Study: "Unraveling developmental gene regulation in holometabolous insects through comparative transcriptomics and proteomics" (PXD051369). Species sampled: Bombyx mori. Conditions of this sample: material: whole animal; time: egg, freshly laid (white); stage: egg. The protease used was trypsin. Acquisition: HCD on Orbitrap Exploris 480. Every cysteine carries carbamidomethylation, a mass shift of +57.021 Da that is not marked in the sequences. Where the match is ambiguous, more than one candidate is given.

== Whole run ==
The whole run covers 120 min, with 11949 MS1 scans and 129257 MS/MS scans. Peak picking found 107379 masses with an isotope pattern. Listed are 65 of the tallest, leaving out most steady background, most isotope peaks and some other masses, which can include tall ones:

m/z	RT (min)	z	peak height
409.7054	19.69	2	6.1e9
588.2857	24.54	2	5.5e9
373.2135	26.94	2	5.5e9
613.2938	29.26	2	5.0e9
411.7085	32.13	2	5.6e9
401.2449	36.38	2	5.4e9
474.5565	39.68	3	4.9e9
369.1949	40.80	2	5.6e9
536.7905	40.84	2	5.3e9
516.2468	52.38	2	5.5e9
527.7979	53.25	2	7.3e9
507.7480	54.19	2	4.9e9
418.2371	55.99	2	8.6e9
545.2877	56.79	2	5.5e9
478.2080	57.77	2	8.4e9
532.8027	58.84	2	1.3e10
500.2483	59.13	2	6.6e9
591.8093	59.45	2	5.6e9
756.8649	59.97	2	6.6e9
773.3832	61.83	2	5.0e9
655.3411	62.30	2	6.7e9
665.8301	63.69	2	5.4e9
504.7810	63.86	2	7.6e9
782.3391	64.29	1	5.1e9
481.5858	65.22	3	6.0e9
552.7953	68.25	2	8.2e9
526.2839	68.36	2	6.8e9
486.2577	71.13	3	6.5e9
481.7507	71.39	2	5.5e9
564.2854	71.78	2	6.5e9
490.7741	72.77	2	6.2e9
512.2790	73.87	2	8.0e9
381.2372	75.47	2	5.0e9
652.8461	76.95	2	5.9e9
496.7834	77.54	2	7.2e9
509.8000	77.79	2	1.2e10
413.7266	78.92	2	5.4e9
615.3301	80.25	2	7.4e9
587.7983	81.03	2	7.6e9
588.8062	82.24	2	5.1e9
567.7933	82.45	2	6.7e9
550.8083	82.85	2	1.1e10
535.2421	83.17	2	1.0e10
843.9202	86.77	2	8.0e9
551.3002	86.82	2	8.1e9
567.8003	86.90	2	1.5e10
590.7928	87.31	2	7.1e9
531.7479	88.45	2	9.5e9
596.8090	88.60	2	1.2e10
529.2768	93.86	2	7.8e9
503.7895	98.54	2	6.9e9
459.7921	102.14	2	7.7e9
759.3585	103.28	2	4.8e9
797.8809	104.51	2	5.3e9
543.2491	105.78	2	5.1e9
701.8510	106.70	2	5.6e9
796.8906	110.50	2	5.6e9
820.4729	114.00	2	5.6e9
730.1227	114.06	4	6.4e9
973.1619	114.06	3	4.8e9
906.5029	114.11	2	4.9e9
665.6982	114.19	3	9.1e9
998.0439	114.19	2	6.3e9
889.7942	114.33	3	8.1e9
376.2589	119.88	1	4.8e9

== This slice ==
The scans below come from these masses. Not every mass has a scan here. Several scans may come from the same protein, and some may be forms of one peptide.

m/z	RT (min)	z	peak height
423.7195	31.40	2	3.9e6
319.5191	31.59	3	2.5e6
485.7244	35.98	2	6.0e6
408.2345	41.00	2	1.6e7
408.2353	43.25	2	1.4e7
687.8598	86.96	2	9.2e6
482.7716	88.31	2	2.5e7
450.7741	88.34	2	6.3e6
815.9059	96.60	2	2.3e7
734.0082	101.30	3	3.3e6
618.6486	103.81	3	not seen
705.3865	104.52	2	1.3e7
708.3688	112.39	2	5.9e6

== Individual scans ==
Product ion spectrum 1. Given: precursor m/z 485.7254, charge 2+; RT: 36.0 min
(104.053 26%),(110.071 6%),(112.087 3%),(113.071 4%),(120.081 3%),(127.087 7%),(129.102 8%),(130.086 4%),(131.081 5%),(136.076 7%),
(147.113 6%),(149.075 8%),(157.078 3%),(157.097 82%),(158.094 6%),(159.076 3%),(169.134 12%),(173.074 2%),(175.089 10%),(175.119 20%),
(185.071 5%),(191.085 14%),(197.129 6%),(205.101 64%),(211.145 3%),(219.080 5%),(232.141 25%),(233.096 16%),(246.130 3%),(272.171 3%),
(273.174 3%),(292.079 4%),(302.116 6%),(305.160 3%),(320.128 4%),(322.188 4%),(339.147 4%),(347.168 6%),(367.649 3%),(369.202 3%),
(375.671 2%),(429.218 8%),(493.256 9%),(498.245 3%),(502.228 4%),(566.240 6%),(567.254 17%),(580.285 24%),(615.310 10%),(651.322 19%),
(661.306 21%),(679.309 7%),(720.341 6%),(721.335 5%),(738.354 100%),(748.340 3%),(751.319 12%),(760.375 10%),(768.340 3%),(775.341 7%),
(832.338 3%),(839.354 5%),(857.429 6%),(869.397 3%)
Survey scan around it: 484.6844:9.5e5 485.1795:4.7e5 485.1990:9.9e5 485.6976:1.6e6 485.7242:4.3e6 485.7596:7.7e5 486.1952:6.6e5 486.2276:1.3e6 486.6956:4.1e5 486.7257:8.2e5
Assignment: TMSASGNFR
Probability correct: 99%
Protein: COP9 signalosome complex subunit 3 (101742891, A0A8R2AN87)
Ion assignments: imm M 104.053, imm R-17 112.087, imm F 120.081, int. SA-28 131.081, y1-17 158.094, int. SA 159.076, y1 175.119, int. MS-28 191.085, a2 205.101, int. MS 219.080, b2 233.096, b3-18 302.116, y2-17 305.160, b3 320.128, y2 322.188, y4 493.256, y5 580.285, y6 651.322, y7-18 720.341, y7-17 721.335, y7 738.354, y8 869.397

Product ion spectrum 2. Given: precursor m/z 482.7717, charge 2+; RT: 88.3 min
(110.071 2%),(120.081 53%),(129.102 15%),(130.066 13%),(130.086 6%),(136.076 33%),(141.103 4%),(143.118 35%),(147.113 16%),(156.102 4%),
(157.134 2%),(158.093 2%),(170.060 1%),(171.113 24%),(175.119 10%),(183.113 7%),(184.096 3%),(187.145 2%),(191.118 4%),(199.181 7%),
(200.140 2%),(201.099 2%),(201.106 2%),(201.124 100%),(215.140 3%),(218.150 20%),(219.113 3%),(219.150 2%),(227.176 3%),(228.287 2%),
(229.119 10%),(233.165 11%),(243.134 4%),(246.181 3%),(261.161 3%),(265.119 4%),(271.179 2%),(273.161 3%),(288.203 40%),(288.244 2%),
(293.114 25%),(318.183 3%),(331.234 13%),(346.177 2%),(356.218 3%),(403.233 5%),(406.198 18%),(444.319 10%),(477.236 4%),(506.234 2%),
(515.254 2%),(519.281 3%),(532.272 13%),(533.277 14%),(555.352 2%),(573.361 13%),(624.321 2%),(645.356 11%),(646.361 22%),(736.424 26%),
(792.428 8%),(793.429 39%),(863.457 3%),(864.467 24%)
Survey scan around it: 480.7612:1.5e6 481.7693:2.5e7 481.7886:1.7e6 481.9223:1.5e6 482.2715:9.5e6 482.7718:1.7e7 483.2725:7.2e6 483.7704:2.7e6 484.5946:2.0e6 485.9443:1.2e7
Assignment: DLYEIIAK
Probability correct: 99%
Protein: COP9 signalosome complex subunit 3 (101742891, A0A8R2AN87)
Ion assignments: y1-18 129.102, y1-17 130.086, imm Y 136.076, y1 147.113, y2-18 200.140, a2 201.124, y2 218.150, b2 229.119, y3 331.234, int. EII 356.218, int. LYE 406.198, y4 444.319, int. LYEI 519.281, y5-18 555.352, y5 573.361, y6 736.424
Another precursor seems to contribute: VAFLEDLR, charge 2, m/z 481.77; its peaks: b2 171.113, y1 175.119, y2 288.203, b3 318.183, y3 403.233, y4 532.272, y5 645.356, y6 792.428, y7 863.457

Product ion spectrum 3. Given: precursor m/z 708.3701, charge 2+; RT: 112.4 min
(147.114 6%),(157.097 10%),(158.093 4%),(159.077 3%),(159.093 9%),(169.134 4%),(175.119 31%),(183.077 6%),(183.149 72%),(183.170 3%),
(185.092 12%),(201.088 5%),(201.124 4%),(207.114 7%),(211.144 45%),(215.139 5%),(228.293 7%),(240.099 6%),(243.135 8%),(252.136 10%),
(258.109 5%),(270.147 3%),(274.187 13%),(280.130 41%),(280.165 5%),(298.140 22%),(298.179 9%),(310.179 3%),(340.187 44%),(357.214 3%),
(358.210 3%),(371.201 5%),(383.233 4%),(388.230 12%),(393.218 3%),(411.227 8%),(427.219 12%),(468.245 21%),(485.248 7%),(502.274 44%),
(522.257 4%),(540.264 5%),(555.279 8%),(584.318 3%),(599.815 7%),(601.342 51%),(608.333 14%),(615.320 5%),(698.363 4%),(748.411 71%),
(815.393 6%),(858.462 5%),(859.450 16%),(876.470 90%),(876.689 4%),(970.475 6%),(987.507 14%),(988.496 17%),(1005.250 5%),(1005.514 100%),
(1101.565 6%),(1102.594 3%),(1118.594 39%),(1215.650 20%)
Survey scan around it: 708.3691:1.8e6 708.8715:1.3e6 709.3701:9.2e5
Assignment: (ac)-ASPLEQFVNNVR
Probability correct: 99%
Protein: COP9 signalosome complex subunit 3 (101742891, A0A8R2AN87)
Ion assignments: int. SP-28 157.097, y1-17 158.093, y1 175.119, b2-18 183.077, int. PL-28 183.149, int. SP 185.092, b2 201.088, int. PL 211.144, int. LE-28 215.139, int. EQ-18 240.099, int. LE 243.135, int. EQ 258.109, a3 270.147, y2 274.187, b3-18 280.130, int. SPL-18 280.165, b3 298.140, int. SPL 298.179, int. PLE 340.187, y3-17 371.201, a4 383.233, y3 388.230, b4-18 393.218, b4 411.227, int. SPLE 427.219, int. PLEQ 468.245, y4-17 485.248, y4 502.274, b5-18 522.257, b5 540.264, y5-17 584.318, y10-17^2 599.815, y5 601.342, y10^2 608.333, y6 748.411, b7 815.393, y7-17 859.450, y7 876.470, y8-18 987.507, y8-17 988.496, y8 1005.514, y9-17 1101.565, y9 1118.594, y10 1215.650

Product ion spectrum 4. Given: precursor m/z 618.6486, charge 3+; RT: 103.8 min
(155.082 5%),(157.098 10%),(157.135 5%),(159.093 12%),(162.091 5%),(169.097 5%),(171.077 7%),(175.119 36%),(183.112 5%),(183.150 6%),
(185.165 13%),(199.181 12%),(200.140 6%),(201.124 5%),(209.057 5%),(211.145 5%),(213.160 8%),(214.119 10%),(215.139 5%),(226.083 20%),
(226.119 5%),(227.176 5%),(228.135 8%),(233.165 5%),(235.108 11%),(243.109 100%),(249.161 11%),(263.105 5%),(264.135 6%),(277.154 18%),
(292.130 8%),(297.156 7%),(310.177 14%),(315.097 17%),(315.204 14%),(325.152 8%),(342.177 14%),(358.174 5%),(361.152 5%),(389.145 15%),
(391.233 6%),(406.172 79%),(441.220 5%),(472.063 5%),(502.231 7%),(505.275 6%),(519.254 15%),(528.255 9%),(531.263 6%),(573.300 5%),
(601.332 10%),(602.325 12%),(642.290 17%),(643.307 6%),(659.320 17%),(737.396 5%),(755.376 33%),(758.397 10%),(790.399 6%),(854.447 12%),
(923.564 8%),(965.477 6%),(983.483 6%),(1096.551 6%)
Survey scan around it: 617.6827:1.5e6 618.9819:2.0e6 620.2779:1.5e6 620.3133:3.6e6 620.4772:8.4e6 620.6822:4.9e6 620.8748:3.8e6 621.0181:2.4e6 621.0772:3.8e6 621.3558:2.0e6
Assignment: DKNMGLVNQVLNSMYK
Probability correct: 99%
Protein: COP9 signalosome complex subunit 3 (101742891, A0A8R2AN87)
Ion assignments: b3-17^2 171.077, b2-18 226.119, y2 310.177, b3 358.174, y3 441.220, y4 528.255, y5 642.290, b6 659.320, y6 755.376, b7 758.397, y7 854.447, y8-17 965.477, y9 1096.551

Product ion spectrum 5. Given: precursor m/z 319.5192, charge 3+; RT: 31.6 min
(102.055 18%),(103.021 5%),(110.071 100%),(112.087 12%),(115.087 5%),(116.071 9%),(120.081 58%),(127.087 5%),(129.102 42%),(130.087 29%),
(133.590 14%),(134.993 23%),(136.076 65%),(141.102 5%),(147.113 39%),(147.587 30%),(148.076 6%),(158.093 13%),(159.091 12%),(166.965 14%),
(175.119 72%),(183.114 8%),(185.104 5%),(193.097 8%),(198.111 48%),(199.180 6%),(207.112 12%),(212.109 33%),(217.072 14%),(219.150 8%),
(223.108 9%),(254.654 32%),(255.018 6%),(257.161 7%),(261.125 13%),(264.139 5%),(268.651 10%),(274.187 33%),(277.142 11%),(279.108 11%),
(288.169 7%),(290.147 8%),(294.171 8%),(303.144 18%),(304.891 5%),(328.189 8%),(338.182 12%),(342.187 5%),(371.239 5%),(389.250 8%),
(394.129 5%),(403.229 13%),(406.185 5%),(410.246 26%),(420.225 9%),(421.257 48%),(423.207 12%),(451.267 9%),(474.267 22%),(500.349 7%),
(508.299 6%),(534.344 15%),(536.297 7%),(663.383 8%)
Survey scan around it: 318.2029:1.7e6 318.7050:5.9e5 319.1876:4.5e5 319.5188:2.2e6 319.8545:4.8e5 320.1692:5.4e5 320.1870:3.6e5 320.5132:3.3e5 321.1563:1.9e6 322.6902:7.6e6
Assignment: HREIFVR
Probability correct: 99%
Protein: COP9 signalosome complex subunit 3 (101742891, A0A8R2AN87)
Ion assignments: imm E 102.055, imm H 110.071, imm R-17 112.087, imm F 120.081, b2^2 147.587, y1-17 158.093, y1 175.119, b3^2 212.109, y2-17 257.161, b4^2 268.651, y2 274.187, b2-17 277.142, b2 294.171, b5^2 342.187, b3-17 406.185, y6^2 410.246, y3 421.257, b3 423.207, a4 508.299, y4 534.344, b4 536.297, y5 663.383

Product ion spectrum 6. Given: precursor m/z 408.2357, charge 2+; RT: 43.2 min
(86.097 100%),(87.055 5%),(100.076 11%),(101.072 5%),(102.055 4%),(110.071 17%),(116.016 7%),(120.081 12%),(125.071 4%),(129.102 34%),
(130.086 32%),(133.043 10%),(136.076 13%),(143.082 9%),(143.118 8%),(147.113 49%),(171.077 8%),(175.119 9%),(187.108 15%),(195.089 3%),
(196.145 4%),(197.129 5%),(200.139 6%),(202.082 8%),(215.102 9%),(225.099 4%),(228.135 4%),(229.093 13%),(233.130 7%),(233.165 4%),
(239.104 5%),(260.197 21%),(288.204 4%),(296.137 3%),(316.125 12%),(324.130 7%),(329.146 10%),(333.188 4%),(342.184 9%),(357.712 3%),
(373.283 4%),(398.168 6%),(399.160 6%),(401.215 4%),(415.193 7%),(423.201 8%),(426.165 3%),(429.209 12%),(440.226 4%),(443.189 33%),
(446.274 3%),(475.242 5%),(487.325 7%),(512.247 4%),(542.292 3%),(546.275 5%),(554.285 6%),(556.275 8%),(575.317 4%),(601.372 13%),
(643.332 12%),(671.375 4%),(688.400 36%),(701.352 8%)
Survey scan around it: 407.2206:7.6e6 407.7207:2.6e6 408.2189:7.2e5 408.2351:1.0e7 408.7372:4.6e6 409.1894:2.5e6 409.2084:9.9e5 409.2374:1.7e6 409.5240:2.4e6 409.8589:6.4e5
Assignment: VNDNILK
Probability correct: 70%
Not ruled out: VDNNILK, probability 20%
The peaks leave doubt about the order of one residue pair.
Protein: Fibrinogen C-terminal domain-containing protein (A0A8R2AQ15), if the peptide is right
Ion assignments, taking the likeliest candidate: imm L/I 86.097, imm N 87.055, y1-18 129.102, y1-17 130.086, y1 147.113, y2 260.197, b3 329.146, y3 373.283, a4 415.193, b4-17 426.165, b4 443.189, y4 487.325, b5 556.275

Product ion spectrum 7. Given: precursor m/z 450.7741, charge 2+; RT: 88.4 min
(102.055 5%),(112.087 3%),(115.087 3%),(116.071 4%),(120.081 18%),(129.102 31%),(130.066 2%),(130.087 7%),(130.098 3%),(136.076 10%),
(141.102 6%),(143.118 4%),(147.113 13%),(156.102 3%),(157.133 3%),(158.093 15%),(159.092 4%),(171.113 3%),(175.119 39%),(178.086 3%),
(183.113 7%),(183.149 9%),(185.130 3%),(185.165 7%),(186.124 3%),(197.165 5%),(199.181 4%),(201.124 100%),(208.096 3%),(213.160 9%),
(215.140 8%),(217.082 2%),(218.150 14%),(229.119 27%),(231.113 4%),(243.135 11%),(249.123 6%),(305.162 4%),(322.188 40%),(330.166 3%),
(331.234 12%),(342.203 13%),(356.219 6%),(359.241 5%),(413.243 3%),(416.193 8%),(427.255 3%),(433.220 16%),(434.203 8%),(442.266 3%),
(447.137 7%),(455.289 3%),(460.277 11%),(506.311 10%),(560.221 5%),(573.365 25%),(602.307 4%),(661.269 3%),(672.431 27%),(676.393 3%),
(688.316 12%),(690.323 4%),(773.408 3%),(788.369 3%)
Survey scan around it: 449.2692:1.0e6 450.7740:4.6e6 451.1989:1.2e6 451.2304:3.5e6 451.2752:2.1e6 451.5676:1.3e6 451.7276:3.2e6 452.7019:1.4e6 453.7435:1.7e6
Assignment: DLVLELAK
Probability correct: 99%
Protein: Innexin (inx, Q5XLD8)
Ion assignments: imm E 102.055, y1-18 129.102, y1-17 130.087, y1 147.113, a2 201.124, y2 218.150, b2 229.119, y3 331.234, int. VLE 342.203, int. LEL 356.219, int. LELA 427.255, parent-17^2 442.266, int. LVLE 455.289, y4 460.277, y5 573.365, y6 672.431

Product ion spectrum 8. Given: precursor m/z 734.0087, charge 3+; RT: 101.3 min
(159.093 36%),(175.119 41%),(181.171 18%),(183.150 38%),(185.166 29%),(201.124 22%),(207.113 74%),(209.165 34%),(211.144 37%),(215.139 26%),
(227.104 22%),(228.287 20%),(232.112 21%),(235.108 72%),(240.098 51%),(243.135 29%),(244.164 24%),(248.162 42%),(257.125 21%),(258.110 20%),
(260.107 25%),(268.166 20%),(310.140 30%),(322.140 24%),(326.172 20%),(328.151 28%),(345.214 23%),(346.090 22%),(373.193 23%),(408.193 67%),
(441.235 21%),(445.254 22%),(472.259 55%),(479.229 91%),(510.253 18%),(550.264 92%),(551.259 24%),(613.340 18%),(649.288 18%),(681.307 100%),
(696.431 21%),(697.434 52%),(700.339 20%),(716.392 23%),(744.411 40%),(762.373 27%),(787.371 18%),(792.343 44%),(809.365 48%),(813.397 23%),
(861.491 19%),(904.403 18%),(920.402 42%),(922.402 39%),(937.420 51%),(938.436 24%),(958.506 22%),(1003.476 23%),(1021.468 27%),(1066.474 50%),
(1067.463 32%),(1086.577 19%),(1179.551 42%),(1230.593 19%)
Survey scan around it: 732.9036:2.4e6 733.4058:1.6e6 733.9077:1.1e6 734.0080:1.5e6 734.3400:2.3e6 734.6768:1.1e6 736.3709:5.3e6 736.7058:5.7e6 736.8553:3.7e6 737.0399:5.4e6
Assignment: YASPETLCVLEQQMAACTK
Probability correct: 99%
Protein: COP9 signalosome complex subunit 3 (101742891, A0A8R2AN87)
Ion assignments: a2 207.113, int. TL 215.139, int. PE 227.104, int. CV-28 232.112, b2 235.108, int. EQ-18 240.098, int. LE 243.135, y2 248.162, int. QQ 257.125, int. EQ 258.110, int. CV 260.107, int. PET-18 310.140, b3 322.140, int. PET 328.151, int. LCV 373.193, y3 408.193, int. PETL 441.235, y4 479.229, y5 550.264, b6 649.288, y6 681.307, int. PETLCV 700.339, b7 762.373, y7-17 792.343, y7 809.365, y8-17 920.402, b8 922.402, y8 937.420, b9 1021.468, y9 1066.474, y10 1179.551

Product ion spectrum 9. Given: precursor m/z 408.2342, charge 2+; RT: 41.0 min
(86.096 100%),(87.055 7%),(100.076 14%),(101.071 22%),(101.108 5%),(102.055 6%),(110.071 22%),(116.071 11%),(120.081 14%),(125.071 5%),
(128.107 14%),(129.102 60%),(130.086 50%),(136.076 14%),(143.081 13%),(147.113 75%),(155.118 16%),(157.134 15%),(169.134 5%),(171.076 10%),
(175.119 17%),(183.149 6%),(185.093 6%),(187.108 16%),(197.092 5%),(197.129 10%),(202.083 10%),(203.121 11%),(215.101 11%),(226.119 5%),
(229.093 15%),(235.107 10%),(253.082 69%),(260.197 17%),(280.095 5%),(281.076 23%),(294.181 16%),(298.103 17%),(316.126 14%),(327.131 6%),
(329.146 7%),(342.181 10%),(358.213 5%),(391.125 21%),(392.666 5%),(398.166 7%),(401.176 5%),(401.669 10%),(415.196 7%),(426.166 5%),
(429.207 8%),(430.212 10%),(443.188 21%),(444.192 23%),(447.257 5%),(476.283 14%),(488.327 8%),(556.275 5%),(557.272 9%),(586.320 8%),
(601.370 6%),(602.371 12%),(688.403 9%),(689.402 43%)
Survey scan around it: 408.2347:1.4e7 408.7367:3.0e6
Assignment: VNDNILK
Probability correct: 90%
Protein: Fibrinogen C-terminal domain-containing protein (A0A8R2AQ15)
Ion assignments: imm L/I 86.096, imm N 87.055, imm K 101.108, y1-18 129.102, y1-17 130.086, y1 147.113, b2-17 197.092, y2 260.197, b3 329.146, a4 415.196, b4-17 426.166, b4 443.188, b5 556.275

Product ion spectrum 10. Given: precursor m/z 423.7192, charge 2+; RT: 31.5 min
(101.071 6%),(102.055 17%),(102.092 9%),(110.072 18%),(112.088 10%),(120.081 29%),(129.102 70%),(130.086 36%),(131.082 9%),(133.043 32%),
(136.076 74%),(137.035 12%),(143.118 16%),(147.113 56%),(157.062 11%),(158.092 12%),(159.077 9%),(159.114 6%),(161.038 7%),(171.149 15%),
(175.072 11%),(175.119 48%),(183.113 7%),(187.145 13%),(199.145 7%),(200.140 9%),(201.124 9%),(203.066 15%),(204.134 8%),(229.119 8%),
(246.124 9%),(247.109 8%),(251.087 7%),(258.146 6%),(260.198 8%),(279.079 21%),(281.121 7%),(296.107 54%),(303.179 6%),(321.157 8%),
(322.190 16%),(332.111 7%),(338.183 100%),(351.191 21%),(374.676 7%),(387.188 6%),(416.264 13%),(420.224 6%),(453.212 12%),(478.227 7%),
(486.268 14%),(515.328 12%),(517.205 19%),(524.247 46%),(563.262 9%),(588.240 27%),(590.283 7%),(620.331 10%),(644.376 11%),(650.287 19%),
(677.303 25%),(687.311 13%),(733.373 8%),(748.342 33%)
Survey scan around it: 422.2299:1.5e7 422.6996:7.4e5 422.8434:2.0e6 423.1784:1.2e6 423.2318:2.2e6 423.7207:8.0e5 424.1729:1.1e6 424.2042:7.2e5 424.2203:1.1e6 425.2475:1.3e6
Assignment: SDEVLQR
Probability correct: 90%
Protein: COP9 signalosome complex subunit 3 (101742891, A0A8R2AN87)
Ion assignments: imm Q 101.071, imm E 102.055, imm R-17 112.088, y1-17 158.092, a2 175.072, y1 175.119, b2 203.066, y2 303.179, b3 332.111, y3 416.264, y4 515.328, y5 644.376

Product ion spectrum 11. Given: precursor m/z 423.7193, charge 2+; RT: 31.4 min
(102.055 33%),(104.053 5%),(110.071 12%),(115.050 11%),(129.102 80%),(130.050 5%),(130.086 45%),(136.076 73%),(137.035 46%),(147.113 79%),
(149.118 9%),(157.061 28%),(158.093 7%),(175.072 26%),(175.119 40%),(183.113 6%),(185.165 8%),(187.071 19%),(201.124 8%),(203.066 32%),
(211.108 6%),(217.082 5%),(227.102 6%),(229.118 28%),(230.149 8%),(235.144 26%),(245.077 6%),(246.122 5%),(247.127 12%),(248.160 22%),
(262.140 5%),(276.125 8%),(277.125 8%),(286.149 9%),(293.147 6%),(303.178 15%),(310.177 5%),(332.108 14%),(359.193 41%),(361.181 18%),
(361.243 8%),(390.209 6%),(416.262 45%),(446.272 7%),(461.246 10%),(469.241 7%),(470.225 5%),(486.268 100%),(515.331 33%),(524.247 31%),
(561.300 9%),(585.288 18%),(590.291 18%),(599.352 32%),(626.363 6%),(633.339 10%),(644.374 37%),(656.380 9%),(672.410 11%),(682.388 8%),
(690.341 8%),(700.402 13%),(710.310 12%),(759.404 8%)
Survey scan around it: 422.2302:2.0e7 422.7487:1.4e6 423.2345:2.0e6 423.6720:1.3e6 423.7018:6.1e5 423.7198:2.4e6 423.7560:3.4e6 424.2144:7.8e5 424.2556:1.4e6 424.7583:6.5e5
Same precursor as scan 10 and at about the same time. Shared peaks include scan 10's b2, b3, y1, y2, y3, y4 and y5.
Assignment: SDEVLQR
Probability correct: 99%
Protein: COP9 signalosome complex subunit 3 (101742891, A0A8R2AN87)
Ion assignments: imm E 102.055, y1-17 158.093, a2 175.072, y1 175.119, b2 203.066, y2-17 286.149, y2 303.178, b3 332.108, y3 416.262, y4 515.331, y5-18 626.363, y5 644.374, y6 759.404

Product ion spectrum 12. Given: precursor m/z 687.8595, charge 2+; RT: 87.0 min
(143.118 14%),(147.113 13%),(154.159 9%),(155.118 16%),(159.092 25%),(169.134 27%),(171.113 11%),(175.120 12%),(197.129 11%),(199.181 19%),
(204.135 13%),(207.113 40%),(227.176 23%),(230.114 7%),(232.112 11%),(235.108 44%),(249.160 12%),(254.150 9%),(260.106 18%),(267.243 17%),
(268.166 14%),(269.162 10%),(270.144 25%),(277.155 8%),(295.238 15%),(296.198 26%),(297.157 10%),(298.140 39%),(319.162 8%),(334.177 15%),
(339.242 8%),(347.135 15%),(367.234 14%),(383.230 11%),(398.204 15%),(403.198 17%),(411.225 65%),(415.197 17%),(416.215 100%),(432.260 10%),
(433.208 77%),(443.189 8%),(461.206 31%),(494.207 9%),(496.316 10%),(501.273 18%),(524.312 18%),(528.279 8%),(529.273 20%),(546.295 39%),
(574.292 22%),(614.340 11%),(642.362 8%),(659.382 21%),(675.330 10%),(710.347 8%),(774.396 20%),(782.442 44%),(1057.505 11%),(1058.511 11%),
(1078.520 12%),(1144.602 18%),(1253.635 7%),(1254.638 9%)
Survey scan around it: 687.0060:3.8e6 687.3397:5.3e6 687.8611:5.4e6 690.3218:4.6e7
Assignment: AYVCVPLGVPN(deam)GK
Probability correct: 98%
Protein: Eukaryotic translation initiation factor 3 subunit F (eIF3-S5, A3QVV1)
Ion assignments: y1 147.113, y2 204.135, a2 207.113, b2 235.108, int. GVP 254.150, int. PLG 268.166, y3 319.162, b3 334.177, int. VPLG 367.234, y4-18 398.204, y4 416.215, b4 494.207, y8 782.442

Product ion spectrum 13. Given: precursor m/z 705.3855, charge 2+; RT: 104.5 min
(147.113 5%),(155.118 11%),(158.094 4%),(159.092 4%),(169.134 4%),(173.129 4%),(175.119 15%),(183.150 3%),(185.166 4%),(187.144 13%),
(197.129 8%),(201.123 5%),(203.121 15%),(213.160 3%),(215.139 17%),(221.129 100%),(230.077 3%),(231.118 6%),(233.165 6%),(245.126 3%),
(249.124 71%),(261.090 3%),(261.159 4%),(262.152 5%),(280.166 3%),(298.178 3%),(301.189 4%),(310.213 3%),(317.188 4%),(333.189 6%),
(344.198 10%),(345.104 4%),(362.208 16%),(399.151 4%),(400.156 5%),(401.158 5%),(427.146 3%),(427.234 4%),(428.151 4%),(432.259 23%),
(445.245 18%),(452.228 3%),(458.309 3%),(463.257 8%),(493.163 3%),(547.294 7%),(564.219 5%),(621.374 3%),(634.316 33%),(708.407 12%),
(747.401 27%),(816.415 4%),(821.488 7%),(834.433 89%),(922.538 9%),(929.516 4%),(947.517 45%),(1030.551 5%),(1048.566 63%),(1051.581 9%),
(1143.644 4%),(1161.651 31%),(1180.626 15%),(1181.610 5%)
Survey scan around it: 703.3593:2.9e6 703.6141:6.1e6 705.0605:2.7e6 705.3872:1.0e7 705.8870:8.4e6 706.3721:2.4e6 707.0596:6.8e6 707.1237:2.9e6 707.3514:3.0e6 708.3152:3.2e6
Assignment: TFLTLSLSDVASR
Probability correct: 99%
Protein: COP9 signalosome complex subunit 3 (101742891, A0A8R2AN87)
Ion assignments: y1-17 158.094, int. LS-28 173.129, y1 175.119, int. LT-28 187.144, int. LT-18 197.129, int. LS 201.123, int. LT 215.139, a2 221.129, int. FL-28 233.165, y2-17 245.126, b2 249.124, int. FL 261.159, y2 262.152, y3 333.189, b3-18 344.198, b3 362.208, y4 432.259, b4-18 445.245, b4 463.257, y6 634.316, y7 747.401, y8-18 816.415, y8 834.433, y9 947.517, y10-18 1030.551, y10 1048.566, y11-18 1143.644, y11 1161.651

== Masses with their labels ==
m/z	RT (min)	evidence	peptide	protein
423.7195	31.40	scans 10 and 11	SDEVLQR	COP9 signalosome complex subunit 3 (A0A8R2AN87)
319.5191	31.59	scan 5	HREIFVR	COP9 signalosome complex subunit 3 (A0A8R2AN87)
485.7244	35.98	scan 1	TMSASGNFR	COP9 signalosome complex subunit 3 (A0A8R2AN87)
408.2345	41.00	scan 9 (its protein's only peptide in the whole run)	VNDNILK	Fibrinogen C-terminal domain-containing protein (A0A8R2AQ15) (rests on one peptide)
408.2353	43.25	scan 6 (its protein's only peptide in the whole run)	VNDNILK (uncertain)	Fibrinogen C-terminal domain-containing protein (A0A8R2AQ15), if the peptide is right (rests on one peptide)
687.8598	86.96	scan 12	AYVCVPLGVPN(deam)GK	eIF3-S5
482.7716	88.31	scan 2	DLYEIIAK	COP9 signalosome complex subunit 3 (A0A8R2AN87)
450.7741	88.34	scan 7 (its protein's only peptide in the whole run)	DLVLELAK	inx (rests on one peptide)
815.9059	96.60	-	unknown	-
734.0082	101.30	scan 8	YASPETLCVLEQQMAACTK	COP9 signalosome complex subunit 3 (A0A8R2AN87)
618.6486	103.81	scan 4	DKNMGLVNQVLNSMYK	COP9 signalosome complex subunit 3 (A0A8R2AN87)
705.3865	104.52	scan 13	TFLTLSLSDVASR	COP9 signalosome complex subunit 3 (A0A8R2AN87)
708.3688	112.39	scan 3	(ac)-ASPLEQFVNNVR	COP9 signalosome complex subunit 3 (A0A8R2AN87)

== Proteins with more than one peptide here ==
- Scans 1, 2, 3, 4, 5, 8, 10, 11 and 13: 8 peptides of COP9 signalosome complex subunit 3 (101742891, A0A8R2AN87). These scans cover residues 2-37, 277-299, 308-320 and 362-380 of its 423 residues.